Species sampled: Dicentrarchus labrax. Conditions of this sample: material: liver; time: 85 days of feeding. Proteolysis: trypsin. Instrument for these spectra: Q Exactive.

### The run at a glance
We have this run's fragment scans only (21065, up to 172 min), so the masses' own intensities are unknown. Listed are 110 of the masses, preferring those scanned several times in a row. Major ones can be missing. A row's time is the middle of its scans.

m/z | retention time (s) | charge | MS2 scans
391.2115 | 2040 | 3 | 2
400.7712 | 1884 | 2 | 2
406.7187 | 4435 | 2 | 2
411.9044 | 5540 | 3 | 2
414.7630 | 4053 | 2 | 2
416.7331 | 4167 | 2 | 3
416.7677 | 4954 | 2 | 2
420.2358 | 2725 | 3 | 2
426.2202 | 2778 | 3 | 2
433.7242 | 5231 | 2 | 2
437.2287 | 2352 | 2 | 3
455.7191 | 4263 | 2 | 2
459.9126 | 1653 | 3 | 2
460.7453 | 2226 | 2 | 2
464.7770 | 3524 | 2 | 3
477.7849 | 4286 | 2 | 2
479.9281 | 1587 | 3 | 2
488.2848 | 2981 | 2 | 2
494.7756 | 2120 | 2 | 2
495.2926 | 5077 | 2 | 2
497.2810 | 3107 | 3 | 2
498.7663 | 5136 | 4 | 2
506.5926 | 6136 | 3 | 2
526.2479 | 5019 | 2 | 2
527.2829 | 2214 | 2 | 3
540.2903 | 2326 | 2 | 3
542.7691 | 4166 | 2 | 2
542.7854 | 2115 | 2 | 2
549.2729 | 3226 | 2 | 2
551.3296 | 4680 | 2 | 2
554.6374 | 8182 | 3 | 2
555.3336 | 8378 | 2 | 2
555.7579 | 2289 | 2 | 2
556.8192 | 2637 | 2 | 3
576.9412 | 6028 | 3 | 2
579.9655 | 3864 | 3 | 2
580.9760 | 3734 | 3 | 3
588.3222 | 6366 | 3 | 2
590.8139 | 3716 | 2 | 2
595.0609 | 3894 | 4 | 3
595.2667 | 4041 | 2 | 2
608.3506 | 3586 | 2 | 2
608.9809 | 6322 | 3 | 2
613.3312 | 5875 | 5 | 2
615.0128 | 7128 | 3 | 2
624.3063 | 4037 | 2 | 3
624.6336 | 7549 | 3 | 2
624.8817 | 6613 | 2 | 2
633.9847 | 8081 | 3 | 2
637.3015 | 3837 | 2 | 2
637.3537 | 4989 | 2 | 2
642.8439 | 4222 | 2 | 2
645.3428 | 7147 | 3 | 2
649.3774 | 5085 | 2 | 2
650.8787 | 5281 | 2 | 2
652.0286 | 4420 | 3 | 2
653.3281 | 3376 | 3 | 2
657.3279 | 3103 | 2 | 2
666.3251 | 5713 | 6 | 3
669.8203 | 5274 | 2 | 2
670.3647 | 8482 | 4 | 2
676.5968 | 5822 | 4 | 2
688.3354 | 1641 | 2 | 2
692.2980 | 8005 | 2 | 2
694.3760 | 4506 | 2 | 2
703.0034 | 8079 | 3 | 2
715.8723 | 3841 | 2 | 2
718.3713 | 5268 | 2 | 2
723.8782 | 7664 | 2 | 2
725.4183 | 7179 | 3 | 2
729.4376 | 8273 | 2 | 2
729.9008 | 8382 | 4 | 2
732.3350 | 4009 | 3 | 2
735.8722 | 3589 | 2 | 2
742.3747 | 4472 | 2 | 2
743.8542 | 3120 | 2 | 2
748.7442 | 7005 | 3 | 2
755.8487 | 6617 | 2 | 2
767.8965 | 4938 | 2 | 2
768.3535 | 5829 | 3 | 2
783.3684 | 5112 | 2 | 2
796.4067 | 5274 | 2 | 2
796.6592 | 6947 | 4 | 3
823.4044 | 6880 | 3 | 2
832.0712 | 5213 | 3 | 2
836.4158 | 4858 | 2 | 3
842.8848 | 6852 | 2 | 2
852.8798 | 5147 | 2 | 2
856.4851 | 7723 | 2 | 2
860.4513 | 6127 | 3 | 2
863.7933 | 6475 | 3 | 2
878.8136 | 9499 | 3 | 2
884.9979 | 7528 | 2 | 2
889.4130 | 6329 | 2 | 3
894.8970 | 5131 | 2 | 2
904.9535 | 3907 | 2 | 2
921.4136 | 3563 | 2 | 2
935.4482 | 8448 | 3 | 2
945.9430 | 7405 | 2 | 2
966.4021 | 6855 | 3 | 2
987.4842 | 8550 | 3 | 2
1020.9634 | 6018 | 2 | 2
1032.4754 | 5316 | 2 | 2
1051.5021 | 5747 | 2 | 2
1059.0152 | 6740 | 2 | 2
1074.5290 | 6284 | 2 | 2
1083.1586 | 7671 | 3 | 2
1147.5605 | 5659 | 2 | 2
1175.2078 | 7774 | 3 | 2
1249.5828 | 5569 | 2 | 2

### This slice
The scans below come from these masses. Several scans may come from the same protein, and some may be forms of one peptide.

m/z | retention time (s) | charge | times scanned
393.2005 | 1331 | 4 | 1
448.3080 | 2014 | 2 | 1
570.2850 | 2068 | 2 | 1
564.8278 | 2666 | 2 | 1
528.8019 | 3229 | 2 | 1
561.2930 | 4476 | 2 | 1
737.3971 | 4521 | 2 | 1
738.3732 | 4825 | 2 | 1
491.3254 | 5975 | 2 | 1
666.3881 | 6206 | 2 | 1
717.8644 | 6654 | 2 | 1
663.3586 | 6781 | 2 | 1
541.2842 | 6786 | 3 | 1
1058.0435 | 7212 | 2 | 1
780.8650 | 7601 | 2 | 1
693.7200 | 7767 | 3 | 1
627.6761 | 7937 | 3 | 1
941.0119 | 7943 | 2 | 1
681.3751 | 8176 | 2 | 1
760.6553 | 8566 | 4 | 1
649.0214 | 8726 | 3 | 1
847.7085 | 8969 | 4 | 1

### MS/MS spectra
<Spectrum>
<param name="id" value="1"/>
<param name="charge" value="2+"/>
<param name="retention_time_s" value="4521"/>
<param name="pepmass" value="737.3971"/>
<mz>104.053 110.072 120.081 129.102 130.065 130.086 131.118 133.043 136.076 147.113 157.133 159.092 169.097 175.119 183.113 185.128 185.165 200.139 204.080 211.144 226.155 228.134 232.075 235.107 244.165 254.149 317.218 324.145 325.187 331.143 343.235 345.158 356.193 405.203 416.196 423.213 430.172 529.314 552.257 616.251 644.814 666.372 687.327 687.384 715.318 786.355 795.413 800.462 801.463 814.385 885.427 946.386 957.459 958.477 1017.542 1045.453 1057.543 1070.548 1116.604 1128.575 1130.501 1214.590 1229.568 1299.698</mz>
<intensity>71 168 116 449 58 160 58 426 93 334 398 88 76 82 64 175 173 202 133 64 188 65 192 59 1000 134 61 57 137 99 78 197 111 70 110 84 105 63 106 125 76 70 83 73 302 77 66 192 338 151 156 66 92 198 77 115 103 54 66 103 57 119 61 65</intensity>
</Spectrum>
Ranked matches:
  GVRDEALSELSGIK (90%)
Source protein: Uncharacterized protein (myg1, A0A8C4F4U6)
Peak labels:
129.102: a2
130.086: y1-NH3
147.113: y1
317.218: y3
957.459: b9
1070.548: b10
1214.590: b12
1299.698: y12-H2O
Looks chimeric with: ALC(cam)AVYEHWVPK (2+), giving b2 185.128, y2 244.165, y3 343.235, b3 345.158, b4 416.196, y4 529.314, y5 666.372, y6 795.413, y7 958.477, y8 1057.543, y9 1128.575, b9 1130.501, b10 1229.568

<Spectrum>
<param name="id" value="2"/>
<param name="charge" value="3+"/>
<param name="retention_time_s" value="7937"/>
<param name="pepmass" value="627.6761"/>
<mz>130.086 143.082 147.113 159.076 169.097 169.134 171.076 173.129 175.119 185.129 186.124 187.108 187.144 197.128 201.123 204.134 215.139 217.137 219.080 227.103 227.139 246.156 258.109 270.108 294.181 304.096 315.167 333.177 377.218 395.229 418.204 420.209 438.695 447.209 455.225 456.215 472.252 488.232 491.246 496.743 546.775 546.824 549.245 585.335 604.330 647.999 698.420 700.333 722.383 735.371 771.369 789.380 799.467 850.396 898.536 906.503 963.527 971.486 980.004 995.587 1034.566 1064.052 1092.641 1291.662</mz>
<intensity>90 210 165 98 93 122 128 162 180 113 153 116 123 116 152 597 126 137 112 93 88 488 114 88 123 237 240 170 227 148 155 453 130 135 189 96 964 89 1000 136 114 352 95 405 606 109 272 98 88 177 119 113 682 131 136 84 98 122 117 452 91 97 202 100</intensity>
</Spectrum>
Ranked matches:
  MGDLTSIAPPVTLLPEAR (99%)
Source protein: 2-hydroxyacyl-CoA lyase 1 (hacl1, A0A8C4H9B8)
Peak labels:
175.119: y1
246.156: y2
294.181: internal PPV
304.096: b3
395.229: internal PPVT
455.225: y4-NH3
472.252: y4
546.824: y10^2+
585.335: y5
698.420: y6
700.333: b7-H2O
771.369: b8-H2O
789.380: b8
799.467: y7
898.536: y8
995.587: y9
1092.641: y10
Looks chimeric with: QSDKDHVTVVGAGITLHEALAAADMLASEGK (5+), giving y1 147.113, y2 204.134, y3 333.177, y4 420.209, y5 491.246, y6 604.330, y7 735.371, y8 850.396

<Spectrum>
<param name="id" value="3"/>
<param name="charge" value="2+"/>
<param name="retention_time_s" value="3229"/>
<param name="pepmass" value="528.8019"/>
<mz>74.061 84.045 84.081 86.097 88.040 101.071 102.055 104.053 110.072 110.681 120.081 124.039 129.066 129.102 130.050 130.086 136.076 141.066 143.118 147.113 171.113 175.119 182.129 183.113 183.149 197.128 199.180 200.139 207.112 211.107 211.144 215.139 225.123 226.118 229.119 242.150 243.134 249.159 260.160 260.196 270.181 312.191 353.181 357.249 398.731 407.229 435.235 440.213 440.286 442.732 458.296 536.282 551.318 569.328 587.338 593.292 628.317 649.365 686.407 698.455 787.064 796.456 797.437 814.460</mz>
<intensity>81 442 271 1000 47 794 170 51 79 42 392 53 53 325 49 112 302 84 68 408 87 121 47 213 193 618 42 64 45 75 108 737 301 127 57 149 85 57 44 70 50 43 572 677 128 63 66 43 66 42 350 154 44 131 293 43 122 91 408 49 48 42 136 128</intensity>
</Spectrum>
Ranked matches:
  ELQVETPIK (99%)
Source protein: Uncharacterized protein (myg1, A0A8C4F4U6)
Peak labels:
74.061: immonium T
84.045: immonium E-H2O
84.081: immonium K-NH3
86.097: immonium L/I
101.071: immonium Q
102.055: a1
129.102: y1-H2O
130.086: y1-NH3
147.113: y1
183.149: internal PI-CO
211.107: internal VE-H2O
211.144: internal PI
215.139: a2
225.123: b2-H2O
229.119: internal VE
242.150: internal LQ
243.134: b2
260.196: y2
312.191: internal TPI
353.181: b3-H2O
357.249: y3
398.731: y7-H2O^2+
440.286: y4-H2O
458.296: y4
569.328: y5-H2O
587.338: y5
686.407: y6
796.456: y7-H2O
797.437: y7-NH3
814.460: y7

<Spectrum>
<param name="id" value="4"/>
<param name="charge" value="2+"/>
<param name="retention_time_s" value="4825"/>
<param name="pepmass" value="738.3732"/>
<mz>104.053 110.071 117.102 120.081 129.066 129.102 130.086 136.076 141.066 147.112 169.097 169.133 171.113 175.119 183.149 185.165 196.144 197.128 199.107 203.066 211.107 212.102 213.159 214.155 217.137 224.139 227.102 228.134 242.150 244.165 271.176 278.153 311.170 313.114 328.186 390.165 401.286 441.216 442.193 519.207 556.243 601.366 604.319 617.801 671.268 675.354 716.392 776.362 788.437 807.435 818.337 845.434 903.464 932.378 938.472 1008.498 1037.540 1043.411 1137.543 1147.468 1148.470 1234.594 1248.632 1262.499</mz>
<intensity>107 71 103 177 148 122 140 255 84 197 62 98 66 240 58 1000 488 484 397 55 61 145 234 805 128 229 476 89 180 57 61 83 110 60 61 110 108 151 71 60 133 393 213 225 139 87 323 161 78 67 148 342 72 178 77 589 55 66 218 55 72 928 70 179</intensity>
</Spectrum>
Ranked matches:
  QLPEYEDAEIIR (99%)
Source protein: Uncharacterized protein (myg1, A0A8C4F4U6)
Peak labels:
136.076: immonium Y
175.119: y1
214.155: a2
224.139: b2-H2O
242.150: b2
271.176: y2-NH3
390.165: internal PEY
401.286: y3
519.207: internal PEYE
601.366: y5
617.801: y10^2+
716.392: y6
845.434: y7
1008.498: y8
1137.543: y9
1234.594: y10
Looks chimeric with: LVDSQNFDDYMK (2+), giving y1 147.112, b2 213.159, y2 278.153, b3 328.186, y3 441.216, y4 556.243, y5 671.268, y6 818.337, y7 932.378, y9 1147.468, y10 1262.499

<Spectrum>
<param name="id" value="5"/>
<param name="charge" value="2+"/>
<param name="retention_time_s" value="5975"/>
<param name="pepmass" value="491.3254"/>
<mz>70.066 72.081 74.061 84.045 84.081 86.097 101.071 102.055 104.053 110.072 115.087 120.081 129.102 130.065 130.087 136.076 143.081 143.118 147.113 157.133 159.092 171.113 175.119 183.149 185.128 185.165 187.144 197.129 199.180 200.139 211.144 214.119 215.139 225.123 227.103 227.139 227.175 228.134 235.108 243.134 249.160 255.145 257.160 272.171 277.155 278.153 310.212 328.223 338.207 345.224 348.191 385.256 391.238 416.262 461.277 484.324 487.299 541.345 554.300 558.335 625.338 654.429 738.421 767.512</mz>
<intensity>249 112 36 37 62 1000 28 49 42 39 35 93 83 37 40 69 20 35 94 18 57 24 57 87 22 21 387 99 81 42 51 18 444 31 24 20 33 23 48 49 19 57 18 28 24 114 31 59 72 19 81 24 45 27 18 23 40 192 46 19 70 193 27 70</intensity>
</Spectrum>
Ranked matches:
  TLILGVLPR (99%)
Source protein: Platelet-activating factor acetylhydrolase IB subunit alpha1 (pafah1b3, A0A8P4K599)
Peak labels:
70.066: immonium P
72.081: immonium V
74.061: a1
86.097: immonium L/I
143.118: internal LG-CO
171.113: internal LG
175.119: y1
183.149: internal LP-CO
187.144: a2
197.129: b2-H2O
199.180: internal LI-CO
211.144: internal LP
215.139: b2
227.175: internal LI
255.145: y2-NH3
272.171: y2
310.212: b3-H2O
328.223: b3
385.256: y3
484.324: y4
541.345: y5
654.429: y6
767.512: y7
Looks chimeric with: NLEPEWAAAAAAVR (3+), giving b2 228.134, y3 345.224, y4 416.262, y5 487.299, y6 558.335

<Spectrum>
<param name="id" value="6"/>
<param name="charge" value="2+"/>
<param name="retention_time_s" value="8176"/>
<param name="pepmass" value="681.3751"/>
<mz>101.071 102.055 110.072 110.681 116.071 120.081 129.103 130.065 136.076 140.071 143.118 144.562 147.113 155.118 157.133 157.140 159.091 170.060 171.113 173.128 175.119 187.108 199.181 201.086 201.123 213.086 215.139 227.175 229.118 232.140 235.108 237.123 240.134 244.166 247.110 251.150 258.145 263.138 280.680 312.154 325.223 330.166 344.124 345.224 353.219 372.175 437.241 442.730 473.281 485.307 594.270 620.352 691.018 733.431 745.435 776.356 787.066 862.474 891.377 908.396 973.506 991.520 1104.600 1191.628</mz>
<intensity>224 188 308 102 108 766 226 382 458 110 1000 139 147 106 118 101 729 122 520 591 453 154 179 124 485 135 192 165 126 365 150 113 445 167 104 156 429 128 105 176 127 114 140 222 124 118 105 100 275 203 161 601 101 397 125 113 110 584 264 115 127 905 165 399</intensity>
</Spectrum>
Ranked matches:
  AVSIEELFQIGR (99%)
Source protein: Macro domain-containing protein (parp9, A0A8P4JZX6)
Peak labels:
101.071: immonium Q
102.055: immonium E
120.081: immonium F
143.118: a2
171.113: b2
173.128: internal SI-CO
175.119: y1
187.108: internal VS
201.123: internal SI
232.140: y2
240.134: b3-H2O
258.145: b3
312.154: internal SIE-H2O
330.166: internal SIE
345.224: y3
353.219: b4-H2O
372.175: internal IEE
473.281: y4
620.352: y5
733.431: y6
862.474: y7
973.506: y8-H2O
991.520: y8
1104.600: y9
1191.628: y10

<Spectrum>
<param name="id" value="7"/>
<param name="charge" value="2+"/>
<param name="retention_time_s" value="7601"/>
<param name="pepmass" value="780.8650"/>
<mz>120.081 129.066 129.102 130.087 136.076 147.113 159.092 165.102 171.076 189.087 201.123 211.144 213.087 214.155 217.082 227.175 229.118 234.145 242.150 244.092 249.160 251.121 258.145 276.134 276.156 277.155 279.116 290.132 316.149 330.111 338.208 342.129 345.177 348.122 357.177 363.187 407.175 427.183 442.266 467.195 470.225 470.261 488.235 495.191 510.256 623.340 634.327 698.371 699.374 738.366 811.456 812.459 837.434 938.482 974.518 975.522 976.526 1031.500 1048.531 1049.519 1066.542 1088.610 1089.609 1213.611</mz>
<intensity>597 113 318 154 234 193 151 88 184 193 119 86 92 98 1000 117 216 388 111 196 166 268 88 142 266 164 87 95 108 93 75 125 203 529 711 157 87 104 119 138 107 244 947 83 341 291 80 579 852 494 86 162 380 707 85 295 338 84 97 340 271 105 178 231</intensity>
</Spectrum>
Ranked matches:
  TDMFQTVDLFESK (99%)
Source protein: Transgelin (LOC127364138, A0A8C4NZ18)
Peak labels:
120.081: immonium F
129.102: y1-H2O
130.087: y1-NH3
147.113: y1
189.087: a2
201.123: internal TV
217.082: b2
229.118: internal DL
234.145: y2
251.121: internal MF-CO
276.134: internal FQ
279.116: internal MF
316.149: internal TVD
330.111: b3-H2O
345.177: y3-H2O
348.122: b3
363.187: y3
407.175: internal MFQ
467.195: a4
495.191: b4
510.256: y4
623.340: y5
738.366: y6
837.434: y7
938.482: y8
1048.531: y9-H2O
1049.519: y9-NH3
1066.542: y9
1213.611: y10

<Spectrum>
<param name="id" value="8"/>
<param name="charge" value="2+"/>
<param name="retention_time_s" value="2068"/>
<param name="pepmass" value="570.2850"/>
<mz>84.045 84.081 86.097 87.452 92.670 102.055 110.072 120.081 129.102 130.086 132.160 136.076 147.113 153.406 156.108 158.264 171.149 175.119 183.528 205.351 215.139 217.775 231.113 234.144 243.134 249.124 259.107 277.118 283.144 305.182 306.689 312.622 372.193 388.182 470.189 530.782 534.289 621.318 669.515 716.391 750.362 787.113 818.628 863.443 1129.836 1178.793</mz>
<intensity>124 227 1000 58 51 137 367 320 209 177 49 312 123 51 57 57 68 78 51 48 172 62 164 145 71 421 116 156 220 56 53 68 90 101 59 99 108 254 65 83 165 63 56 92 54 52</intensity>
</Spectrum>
Ranked matches:
  EFLESTQASK (99%)
Source protein: Leucine-rich repeat-containing protein 59 (lrrc59, A0A8P4G9U0)
Peak labels:
84.045: immonium E-H2O
84.081: immonium K-NH3
86.097: immonium L/I
102.055: a1
120.081: immonium F
129.102: y1-H2O
130.086: y1-NH3
147.113: y1
215.139: internal LE-CO
234.144: y2
243.134: internal LE
249.124: a2
259.107: b2-H2O
277.118: b2
305.182: y3
372.193: b3-H2O
388.182: internal STQA
534.289: y5
621.318: y6
750.362: y7
863.443: y8

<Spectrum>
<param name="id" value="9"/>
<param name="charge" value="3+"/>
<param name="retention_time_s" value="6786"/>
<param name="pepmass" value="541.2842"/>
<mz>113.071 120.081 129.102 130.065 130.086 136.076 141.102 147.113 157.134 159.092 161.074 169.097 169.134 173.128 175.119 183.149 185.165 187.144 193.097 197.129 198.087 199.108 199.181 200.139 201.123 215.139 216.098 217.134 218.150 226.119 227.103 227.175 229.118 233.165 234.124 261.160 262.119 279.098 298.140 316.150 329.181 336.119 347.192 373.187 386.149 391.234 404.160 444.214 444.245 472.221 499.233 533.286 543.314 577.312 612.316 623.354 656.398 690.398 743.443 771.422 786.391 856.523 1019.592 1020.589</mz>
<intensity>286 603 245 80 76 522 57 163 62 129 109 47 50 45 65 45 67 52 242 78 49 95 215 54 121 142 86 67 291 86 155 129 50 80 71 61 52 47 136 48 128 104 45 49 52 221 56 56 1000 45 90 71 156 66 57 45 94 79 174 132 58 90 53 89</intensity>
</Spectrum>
Ranked matches:
  GMNTLIGYDLVPEAK via the M+1 peak (99%)
Source protein: Cytochrome c oxidase subunit 5A, mitochondrial (LOC127352107, A0A8C4NX19)
Peak labels:
129.102: y1-H2O
130.086: y1-NH3
136.076: immonium Y
147.113: y1
161.074: a2
200.139: y2-H2O
201.123: y2-NH3
218.150: y2
298.140: internal PEA
329.181: y3-H2O
336.119: internal GYD
347.192: y3
386.149: b4-H2O
404.160: b4
444.245: y4
499.233: b5-H2O
543.314: y5
612.316: b6-H2O
656.398: y6
771.422: y7

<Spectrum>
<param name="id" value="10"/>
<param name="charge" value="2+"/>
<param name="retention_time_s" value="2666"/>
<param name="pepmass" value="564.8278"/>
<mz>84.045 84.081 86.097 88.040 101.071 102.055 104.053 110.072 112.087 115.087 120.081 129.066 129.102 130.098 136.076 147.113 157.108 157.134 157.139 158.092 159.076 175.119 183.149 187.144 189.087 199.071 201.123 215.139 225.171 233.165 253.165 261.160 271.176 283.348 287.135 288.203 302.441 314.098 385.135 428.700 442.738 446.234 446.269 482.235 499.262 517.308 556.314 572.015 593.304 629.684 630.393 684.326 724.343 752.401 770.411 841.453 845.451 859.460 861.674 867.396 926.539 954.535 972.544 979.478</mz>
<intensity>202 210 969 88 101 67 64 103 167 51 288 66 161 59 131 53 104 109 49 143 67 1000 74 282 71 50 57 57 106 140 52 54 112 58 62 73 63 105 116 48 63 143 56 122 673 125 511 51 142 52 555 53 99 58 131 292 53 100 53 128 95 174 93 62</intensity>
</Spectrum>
Ranked matches:
  RLNDLASAIR (99%)
Source protein: Cytochrome c oxidase subunit 5A, mitochondrial (LOC127352107, A0A8C4NX19)
Peak labels:
86.097: immonium L/I
88.040: immonium D
112.087: immonium R-NH3
157.108: y1-H2O
158.092: y1-NH3
159.076: internal AS
175.119: y1
253.165: b2-NH3
271.176: y2-NH3
288.203: y2
446.269: y4
482.235: b4-NH3
499.262: b4
517.308: y5
556.314: prec-NH3^2+
630.393: y6
752.401: b7-H2O
770.411: b7
841.453: b8
859.460: y8
926.539: a9
954.535: b9
972.544: y9

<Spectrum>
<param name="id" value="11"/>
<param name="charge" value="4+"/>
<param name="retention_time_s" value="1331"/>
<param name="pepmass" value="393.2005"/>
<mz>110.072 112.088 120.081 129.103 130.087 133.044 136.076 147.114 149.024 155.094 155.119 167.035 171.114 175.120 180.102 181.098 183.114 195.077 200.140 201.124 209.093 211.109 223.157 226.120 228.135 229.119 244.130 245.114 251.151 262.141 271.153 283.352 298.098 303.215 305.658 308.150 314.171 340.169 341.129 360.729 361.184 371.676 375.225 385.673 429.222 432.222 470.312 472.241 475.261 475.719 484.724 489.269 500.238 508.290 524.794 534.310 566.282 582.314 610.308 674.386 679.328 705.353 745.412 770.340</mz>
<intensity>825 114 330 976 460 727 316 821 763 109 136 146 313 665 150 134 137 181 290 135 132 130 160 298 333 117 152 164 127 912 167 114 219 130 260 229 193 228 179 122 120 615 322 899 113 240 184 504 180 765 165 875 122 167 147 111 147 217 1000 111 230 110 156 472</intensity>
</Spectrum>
Ranked matches: unidentified

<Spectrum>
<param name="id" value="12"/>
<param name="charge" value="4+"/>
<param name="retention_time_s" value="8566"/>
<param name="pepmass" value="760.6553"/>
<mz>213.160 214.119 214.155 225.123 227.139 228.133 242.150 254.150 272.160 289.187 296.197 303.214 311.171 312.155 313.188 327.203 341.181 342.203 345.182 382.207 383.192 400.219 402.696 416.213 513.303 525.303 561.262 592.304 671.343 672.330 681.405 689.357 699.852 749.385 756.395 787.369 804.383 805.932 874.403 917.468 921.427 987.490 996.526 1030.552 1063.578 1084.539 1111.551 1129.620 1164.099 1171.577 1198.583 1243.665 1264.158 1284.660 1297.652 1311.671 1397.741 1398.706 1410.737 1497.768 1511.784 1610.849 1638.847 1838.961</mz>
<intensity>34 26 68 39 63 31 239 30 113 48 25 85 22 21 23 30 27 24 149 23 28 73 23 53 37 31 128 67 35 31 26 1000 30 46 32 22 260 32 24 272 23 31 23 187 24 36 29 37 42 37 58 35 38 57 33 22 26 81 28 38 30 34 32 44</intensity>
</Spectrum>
Ranked matches:
  SALQLSLSDWERPSLLNVLIDPSSDRK (99%)
Source protein: 2-hydroxyacyl-CoA lyase 1 (hacl1, A0A8C4H9B8)
Peak labels:
213.160: internal VL
214.119: internal NV
214.155: internal LQ-CO
228.133: internal LN
242.150: internal LQ
254.150: b3-H2O
272.160: b3
303.214: y2
313.188: internal ALQ
327.203: internal LNV
342.203: internal LID
345.182: y6^2+
382.207: b4-H2O
383.192: b4-NH3
400.219: b4
402.696: y7^2+
513.303: b5
525.303: internal PSLLN
592.304: y5
671.343: y6-H2O
672.330: y6-NH3
689.357: y6
756.395: prec-NH3^4+
804.383: y7
917.468: y8
996.526: b18-H2O^2+
1030.552: y9
1084.539: b10-NH3
1129.620: y10
1164.099: y20^2+
1243.665: y11
1264.158: y22^2+

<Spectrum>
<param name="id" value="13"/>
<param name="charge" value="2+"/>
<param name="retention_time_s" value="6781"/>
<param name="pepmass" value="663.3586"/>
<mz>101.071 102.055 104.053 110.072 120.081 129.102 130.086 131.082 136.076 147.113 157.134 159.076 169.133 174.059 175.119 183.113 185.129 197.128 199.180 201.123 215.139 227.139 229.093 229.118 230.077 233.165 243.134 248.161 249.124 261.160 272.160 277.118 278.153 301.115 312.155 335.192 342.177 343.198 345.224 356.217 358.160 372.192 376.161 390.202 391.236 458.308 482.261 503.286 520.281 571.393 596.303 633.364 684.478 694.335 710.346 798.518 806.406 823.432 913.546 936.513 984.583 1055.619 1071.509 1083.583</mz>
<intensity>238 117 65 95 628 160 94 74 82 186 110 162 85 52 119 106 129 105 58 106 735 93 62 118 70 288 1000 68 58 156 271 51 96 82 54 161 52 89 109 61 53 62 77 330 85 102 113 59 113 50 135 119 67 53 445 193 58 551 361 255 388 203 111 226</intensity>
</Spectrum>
Ranked matches:
  LEFLLNNFSTK (99%)
Source protein: Collagen type VI alpha 3 chain (A0A8C4H2E7)
Peak labels:
102.055: immonium E
120.081: immonium F
129.102: y1-H2O
130.086: y1-NH3
147.113: y1
215.139: a2
229.093: internal NN
233.165: internal FL-CO
243.134: b2
248.161: y2
249.124: internal EF-CO
261.160: internal FL
277.118: internal EF
335.192: y3
342.177: internal LNN
372.192: b3-H2O
376.161: internal NNF
390.202: b3
482.261: y4
503.286: b4
596.303: y5
710.346: y6
806.406: y7-NH3
823.432: y7
936.513: y8
1083.583: y9

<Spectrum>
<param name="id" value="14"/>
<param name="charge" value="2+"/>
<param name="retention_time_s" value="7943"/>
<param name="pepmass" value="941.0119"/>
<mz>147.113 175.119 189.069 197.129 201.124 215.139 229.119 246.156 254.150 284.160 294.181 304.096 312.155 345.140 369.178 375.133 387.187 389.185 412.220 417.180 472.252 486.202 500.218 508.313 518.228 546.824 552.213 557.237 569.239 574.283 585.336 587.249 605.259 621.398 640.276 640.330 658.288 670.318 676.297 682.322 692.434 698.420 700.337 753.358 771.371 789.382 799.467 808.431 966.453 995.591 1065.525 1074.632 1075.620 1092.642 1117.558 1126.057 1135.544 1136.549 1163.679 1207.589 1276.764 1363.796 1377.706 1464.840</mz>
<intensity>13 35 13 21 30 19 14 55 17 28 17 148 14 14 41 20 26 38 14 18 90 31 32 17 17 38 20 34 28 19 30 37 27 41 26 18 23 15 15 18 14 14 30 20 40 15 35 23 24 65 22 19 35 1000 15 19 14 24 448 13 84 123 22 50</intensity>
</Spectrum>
Same neutral mass as scan 2, at another charge and at about the same time. Shared peaks include that scan's y2, y4, y5, y6, y7, y9, y10 and y10^2+.
Ranked matches:
  MGDLTSIAPPVTLLPEAR (99%)
Source protein: 2-hydroxyacyl-CoA lyase 1 (hacl1, A0A8C4H9B8)
Peak labels:
175.119: y1
189.069: b2
197.129: internal PV
201.124: internal SI
215.139: internal LT
229.119: internal DL
246.156: y2
294.181: internal PPV
304.096: b3
387.187: internal GDLT
389.185: a4
417.180: b4
472.252: y4
500.218: b5-H2O
508.313: internal PPVTL
518.228: b5
546.824: y10^2+
585.336: y5
587.249: b6-H2O
605.259: b6
621.398: internal PPVTLL
698.420: y6
700.337: b7-H2O
771.371: b8-H2O
789.382: b8
799.467: y7
995.591: y9
1074.632: y10-H2O
1075.620: y10-NH3
1092.642: y10
1163.679: y11
1276.764: y12
1363.796: y13
1464.840: y14

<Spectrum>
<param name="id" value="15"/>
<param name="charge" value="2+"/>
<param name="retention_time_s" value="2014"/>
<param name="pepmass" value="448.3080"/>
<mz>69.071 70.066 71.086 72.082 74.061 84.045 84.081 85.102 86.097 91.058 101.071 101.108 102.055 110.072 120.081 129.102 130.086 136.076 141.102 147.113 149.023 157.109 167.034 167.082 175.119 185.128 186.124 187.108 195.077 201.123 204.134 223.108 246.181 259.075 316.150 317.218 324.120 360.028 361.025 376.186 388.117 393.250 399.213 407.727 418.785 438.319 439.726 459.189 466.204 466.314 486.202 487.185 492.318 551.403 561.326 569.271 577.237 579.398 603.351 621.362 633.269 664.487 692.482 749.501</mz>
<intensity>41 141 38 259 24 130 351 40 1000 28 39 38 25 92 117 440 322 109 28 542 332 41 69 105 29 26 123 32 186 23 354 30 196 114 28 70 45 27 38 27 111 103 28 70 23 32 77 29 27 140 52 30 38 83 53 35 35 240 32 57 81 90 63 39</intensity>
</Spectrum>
Ranked matches:
  RPLVIIGK (98%)
Source protein: 2-hydroxyacyl-CoA lyase 1 (hacl1, A0A8C4H9B8)
Peak labels:
70.066: immonium P
72.082: immonium V
84.081: immonium K-NH3
86.097: immonium L/I
101.108: immonium K
129.102: y1-H2O
130.086: y1-NH3
147.113: y1
186.124: y2-H2O
187.108: y2-NH3
204.134: y2
317.218: y3
438.319: a4
466.314: b4
551.403: a5
579.398: b5
664.487: a6
692.482: b6
749.501: b7

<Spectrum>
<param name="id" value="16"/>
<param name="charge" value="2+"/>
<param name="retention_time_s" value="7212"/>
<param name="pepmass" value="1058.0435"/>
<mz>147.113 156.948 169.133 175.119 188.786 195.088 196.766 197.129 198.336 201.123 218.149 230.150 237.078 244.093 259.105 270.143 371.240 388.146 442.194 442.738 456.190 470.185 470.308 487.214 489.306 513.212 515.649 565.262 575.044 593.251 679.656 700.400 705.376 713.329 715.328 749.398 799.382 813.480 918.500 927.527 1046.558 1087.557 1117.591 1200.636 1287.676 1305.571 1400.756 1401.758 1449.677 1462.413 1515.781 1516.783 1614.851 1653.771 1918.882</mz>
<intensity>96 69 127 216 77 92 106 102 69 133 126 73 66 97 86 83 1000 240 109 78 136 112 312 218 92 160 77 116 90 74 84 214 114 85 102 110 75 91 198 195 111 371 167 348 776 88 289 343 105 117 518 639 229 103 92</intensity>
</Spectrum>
Ranked matches:
  ISGNEVDLSLC(cam)NLTEVPVR (99%)
Source protein: Leucine-rich repeat-containing protein 59 (lrrc59, A0A8P4G9U0)
Peak labels:
169.133: internal VP-CO
175.119: y1
197.129: internal VP
201.123: b2
230.150: a3
244.093: internal NE
259.105: internal SGN
371.240: y3
388.146: internal SGNE
470.308: y4
700.400: y6
715.328: b7
813.480: y7
927.527: y8
1087.557: y9
1200.636: y10
1287.676: y11
1400.756: y12
1401.758: y12 13C
1515.781: y13
1516.783: y13 13C
1614.851: y14

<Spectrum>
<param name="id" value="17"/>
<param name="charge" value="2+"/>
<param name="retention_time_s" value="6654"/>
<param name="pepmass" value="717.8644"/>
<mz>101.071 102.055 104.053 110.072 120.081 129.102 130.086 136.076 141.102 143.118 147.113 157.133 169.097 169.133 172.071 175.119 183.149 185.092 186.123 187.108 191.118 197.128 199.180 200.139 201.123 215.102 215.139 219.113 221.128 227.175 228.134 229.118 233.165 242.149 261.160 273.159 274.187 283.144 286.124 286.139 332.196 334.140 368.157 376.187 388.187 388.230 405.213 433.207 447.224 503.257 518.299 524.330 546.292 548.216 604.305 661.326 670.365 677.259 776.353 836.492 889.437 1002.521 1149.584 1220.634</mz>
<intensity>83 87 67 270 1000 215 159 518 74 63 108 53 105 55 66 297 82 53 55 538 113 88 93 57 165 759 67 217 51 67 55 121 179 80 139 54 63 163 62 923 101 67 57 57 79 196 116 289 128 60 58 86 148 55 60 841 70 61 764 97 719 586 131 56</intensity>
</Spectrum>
Ranked matches:
  DVAFLIDGTDNVR (99%)
Source protein: Collagen type VI alpha 3 chain (A0A8C4H2E7)
Peak labels:
120.081: immonium F
175.119: y1
187.108: a2
191.118: internal AF-CO
199.180: internal LI-CO
201.123: internal ID-CO
215.102: b2
219.113: internal AF
227.175: internal LI
229.118: internal ID
233.165: internal FL-CO
261.160: internal FL
274.187: y2
286.139: b3
332.196: internal AFL
388.230: y3
405.213: a4
433.207: b4
503.257: y4
518.299: a5
546.292: b5
604.305: y5
661.326: y6
776.353: y7
889.437: y8
1002.521: y9
1149.584: y10
1220.634: y11

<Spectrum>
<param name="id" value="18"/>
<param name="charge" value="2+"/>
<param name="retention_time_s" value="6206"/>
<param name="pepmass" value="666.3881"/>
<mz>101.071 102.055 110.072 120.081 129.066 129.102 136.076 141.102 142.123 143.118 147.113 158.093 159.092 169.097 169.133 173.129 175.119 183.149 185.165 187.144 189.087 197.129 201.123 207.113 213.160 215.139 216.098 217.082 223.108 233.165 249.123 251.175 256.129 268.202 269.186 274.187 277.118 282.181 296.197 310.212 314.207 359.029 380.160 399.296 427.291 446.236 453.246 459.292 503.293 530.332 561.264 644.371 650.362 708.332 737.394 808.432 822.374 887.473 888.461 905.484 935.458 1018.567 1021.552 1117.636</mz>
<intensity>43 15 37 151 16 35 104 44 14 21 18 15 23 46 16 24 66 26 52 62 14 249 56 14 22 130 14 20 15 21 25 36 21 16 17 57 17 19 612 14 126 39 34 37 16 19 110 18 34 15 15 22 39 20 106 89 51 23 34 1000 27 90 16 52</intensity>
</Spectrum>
Ranked matches:
  LTVLPASFSQLR (99%)
Source protein: Leucine-rich repeat-containing protein 59 (lrrc59, A0A8P4G9U0)
Peak labels:
101.071: immonium Q
120.081: immonium F
141.102: internal PA-CO
158.093: y1-NH3
169.097: internal PA
173.129: internal TV-CO
175.119: y1
185.165: internal VL-CO
187.144: a2
197.129: b2-H2O
201.123: internal TV
213.160: internal VL
215.139: b2
216.098: internal SQ
256.129: internal PAS
282.181: internal LPA
296.197: b3-H2O
310.212: internal VLP
314.207: b3
399.296: a4
427.291: b4
453.246: y8^2+
503.293: y4
650.362: y5
737.394: y6
808.432: y7
887.473: y8-H2O
888.461: y8-NH3
905.484: y8
1018.567: y9
1117.636: y10

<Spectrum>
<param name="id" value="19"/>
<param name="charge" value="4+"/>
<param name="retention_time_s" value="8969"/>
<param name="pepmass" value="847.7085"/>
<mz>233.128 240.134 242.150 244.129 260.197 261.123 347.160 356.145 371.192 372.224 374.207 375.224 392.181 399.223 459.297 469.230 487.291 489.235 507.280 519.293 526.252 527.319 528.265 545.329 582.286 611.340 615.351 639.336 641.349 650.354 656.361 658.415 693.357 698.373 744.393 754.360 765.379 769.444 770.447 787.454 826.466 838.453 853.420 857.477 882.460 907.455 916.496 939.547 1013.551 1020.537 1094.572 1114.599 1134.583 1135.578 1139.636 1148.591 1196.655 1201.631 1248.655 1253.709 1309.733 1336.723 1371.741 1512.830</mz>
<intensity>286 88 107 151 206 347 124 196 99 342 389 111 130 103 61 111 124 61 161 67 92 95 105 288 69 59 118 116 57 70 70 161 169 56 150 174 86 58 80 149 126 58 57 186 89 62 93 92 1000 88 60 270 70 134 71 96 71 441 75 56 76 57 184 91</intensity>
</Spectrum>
Ranked matches:
  DIYPYLIQELKPTLSELGISTPEELGIDKL (99%)
Source protein: Cytochrome c oxidase subunit 5A, mitochondrial (LOC127352107, A0A8C4NX19)
Peak labels:
233.128: internal YP-CO
242.150: internal IQ
244.129: internal DK
260.197: y2
261.123: internal YP
356.145: internal PEE
371.192: internal IQE
374.207: internal IYP
375.224: y3
392.181: b3
399.223: internal PTLS
469.230: internal PEEL
487.291: internal PYLI
489.235: b4
507.280: y9^2+
526.252: internal PEELG
527.319: y5-H2O
528.265: internal PTLSE
545.329: y5
615.351: internal PYLIQ
639.336: internal PEELGI
641.349: internal PTLSEL
658.415: y6
744.393: internal PYLIQE
765.379: b6
769.444: y7-H2O
787.454: y7
916.496: y8
1013.551: y9
1114.599: y10
1201.631: y11
1248.655: b10
1371.741: y13

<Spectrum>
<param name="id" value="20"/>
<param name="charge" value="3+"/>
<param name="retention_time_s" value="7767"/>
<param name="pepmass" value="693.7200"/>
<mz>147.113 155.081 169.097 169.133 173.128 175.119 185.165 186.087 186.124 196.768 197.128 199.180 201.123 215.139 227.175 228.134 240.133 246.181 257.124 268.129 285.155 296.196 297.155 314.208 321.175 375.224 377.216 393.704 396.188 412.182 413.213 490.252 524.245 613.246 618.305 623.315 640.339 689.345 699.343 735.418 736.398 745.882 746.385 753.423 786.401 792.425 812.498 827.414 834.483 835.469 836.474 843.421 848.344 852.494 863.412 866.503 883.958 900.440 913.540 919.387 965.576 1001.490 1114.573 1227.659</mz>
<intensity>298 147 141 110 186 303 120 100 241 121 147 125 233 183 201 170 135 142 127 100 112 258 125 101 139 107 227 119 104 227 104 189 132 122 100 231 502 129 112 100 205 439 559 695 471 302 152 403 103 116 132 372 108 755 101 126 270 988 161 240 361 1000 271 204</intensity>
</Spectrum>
Ranked matches:
  QGVQQVLVLITGGPAQDEVK (99%)
Source protein: Collagen type VI alpha 3 chain (A0A8C4H2E7)
Peak labels:
147.113: y1
155.081: internal GP
169.097: internal PA
186.087: b2
197.128: internal IT-H2O
199.180: internal LI-CO
215.139: internal IT
227.175: internal LI
228.134: internal VQ
246.181: y2
257.124: internal QQ
268.129: b3-NH3
285.155: b3
297.155: internal PAQ
375.224: y3
393.704: y7^2+
396.188: b4-NH3
412.182: internal PAQD
413.213: b4
490.252: y4
524.245: b5-NH3
618.305: y5
623.315: b6-NH3
640.339: b6
689.345: y6
735.418: b7-H2O
736.398: b7-NH3
753.423: b7
786.401: y7
834.483: b8-H2O
835.469: b8-NH3
843.421: y8
852.494: b8
900.440: y9
965.576: b9
1001.490: y10
1114.573: y11
1227.659: y12

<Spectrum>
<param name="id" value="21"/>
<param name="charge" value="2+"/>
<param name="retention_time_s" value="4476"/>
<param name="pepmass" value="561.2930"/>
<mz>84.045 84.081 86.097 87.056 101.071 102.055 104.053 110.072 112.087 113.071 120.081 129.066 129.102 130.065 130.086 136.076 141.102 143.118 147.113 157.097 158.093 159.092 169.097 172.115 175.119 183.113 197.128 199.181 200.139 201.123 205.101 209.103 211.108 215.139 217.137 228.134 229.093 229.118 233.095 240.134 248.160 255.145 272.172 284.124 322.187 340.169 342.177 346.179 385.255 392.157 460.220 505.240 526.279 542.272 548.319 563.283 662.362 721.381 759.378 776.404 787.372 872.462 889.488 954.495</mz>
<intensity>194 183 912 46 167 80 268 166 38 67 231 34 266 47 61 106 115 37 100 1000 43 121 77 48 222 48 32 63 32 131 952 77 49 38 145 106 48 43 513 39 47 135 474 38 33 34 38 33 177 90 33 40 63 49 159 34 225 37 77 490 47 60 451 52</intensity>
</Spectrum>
Ranked matches:
  TMLNNYLPR (99%)
Source protein: 2-hydroxyacyl-CoA lyase 1 (hacl1, A0A8C4H9B8)
Peak labels:
86.097: immonium L/I
87.056: immonium N
104.053: immonium M
112.087: immonium R-NH3
136.076: immonium Y
158.093: y1-NH3
175.119: y1
200.139: internal LN-CO
205.101: a2
228.134: internal LN
229.093: internal NN
233.095: b2
255.145: y2-NH3
272.172: y2
342.177: internal LNN
346.179: b3
385.255: y3
392.157: internal NNY
460.220: b4
505.240: internal LNNY
548.319: y4
662.362: y5
759.378: y6-NH3
776.404: y6
872.462: y7-NH3
889.488: y7

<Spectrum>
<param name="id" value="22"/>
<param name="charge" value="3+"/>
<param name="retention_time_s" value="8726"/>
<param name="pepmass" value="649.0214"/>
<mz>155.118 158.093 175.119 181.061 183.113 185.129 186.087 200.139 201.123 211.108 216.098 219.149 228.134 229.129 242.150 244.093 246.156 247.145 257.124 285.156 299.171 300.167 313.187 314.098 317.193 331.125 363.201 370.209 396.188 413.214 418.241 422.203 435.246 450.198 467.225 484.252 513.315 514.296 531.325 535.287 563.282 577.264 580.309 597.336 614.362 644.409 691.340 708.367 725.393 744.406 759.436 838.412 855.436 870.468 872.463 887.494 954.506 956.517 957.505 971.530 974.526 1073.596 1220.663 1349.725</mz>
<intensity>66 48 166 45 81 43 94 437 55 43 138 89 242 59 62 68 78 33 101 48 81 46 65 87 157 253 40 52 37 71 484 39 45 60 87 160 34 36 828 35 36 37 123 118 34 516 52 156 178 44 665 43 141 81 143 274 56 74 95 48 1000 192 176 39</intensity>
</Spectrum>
Ranked matches:
  NLGQALQFVSQDILTAAR (99%)
Source protein: Collagen type VI alpha 3 chain (A0A8C4H2E7)
Peak labels:
158.093: y1-NH3
175.119: y1
185.129: internal AL
186.087: internal GQ
200.139: a2
211.108: b2-NH3
216.098: internal SQ
219.149: internal FV-CO
228.134: b2
229.129: y2-NH3
242.150: internal LQ
244.093: internal QD
246.156: y2
247.145: internal FV
257.124: internal GQA
285.156: b3
299.171: internal LGQ
300.167: y3-NH3
313.187: internal QAL
317.193: y3
331.125: internal SQD
370.209: internal LGQA
396.188: b4-NH3
413.214: b4
418.241: y4
435.246: y8-H2O^2+
467.225: b5-NH3
484.252: b5
513.315: y5-H2O
514.296: y5-NH3
531.325: y5
580.309: b6-NH3
597.336: b6
644.409: y6
708.367: b7-NH3
725.393: b7
759.436: y7
855.436: b8-NH3
870.468: y8-NH3
872.463: b8
887.494: y8
954.506: b9-NH3
956.517: y9-H2O
957.505: y9-NH3
971.530: b9
974.526: y9
1073.596: y10
1220.663: y11

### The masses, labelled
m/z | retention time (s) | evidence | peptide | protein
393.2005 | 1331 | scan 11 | unassigned | -
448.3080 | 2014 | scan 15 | RPLVIIGK | hacl1
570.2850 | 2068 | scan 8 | EFLESTQASK | lrrc59
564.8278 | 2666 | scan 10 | RLNDLASAIR | Cytochrome c oxidase subunit 5A, mitochondrial (A0A8C4NX19)
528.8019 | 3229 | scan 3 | ELQVETPIK | myg1
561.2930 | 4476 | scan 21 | TMLNNYLPR | hacl1
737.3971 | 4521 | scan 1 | GVRDEALSELSGIK | myg1
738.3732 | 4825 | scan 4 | QLPEYEDAEIIR | myg1
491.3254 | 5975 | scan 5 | TLILGVLPR | pafah1b3
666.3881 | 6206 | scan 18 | LTVLPASFSQLR | lrrc59
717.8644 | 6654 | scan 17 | DVAFLIDGTDNVR | Collagen type VI alpha 3 chain (A0A8C4H2E7)
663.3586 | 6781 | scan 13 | LEFLLNNFSTK | Collagen type VI alpha 3 chain (A0A8C4H2E7)
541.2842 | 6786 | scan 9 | GMNTLIGYDLVPEAK via the M+1 peak | Cytochrome c oxidase subunit 5A, mitochondrial (A0A8C4NX19)
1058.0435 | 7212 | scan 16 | ISGNEVDLSLC(cam)NLTEVPVR | lrrc59
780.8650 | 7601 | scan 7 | TDMFQTVDLFESK | Transgelin (A0A8C4NZ18)
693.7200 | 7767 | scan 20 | QGVQQVLVLITGGPAQDEVK | Collagen type VI alpha 3 chain (A0A8C4H2E7)
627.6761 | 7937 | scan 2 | MGDLTSIAPPVTLLPEAR | hacl1
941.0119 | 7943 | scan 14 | MGDLTSIAPPVTLLPEAR | hacl1
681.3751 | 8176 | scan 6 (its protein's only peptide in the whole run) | AVSIEELFQIGR | parp9 (rests on one peptide)
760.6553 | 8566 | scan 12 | SALQLSLSDWERPSLLNVLIDPSSDRK | hacl1
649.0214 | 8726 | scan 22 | NLGQALQFVSQDILTAAR | Collagen type VI alpha 3 chain (A0A8C4H2E7)
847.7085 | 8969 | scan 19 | DIYPYLIQELKPTLSELGISTPEELGIDKL | Cytochrome c oxidase subunit 5A, mitochondrial (A0A8C4NX19)

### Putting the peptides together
- Scans 1, 3 and 4: 3 peptides of Uncharacterized protein (myg1, A0A8C4F4U6). These scans cover residues 89-100, 303-311 and 346-359 of its 399 residues.
- Scans 2, 12, 14, 15 and 21: 4 peptides of 2-hydroxyacyl-CoA lyase 1 (hacl1, A0A8C4H9B8). These scans cover residues 205-212, 397-405, 490-507 and 530-556 of its 568 residues.
- Scans 8, 16 and 18: 3 peptides of Leucine-rich repeat-containing protein 59 (lrrc59, A0A8P4G9U0). These scans cover residues 14-32, 96-107 and 313-322 of its 323 residues.
- Scans 9, 10 and 19: 3 peptides of Cytochrome c oxidase subunit 5A, mitochondrial (LOC127352107, A0A8C4NX19). These scans cover residues 76-90, 101-110 and 124-153 of its 153 residues.
- Scans 13, 17, 20 and 22: 4 peptides of Collagen type VI alpha 3 chain (A0A8C4H2E7). These scans cover residues 541-560, 639-651, 915-932 and 1094-1104 of its 2961 residues.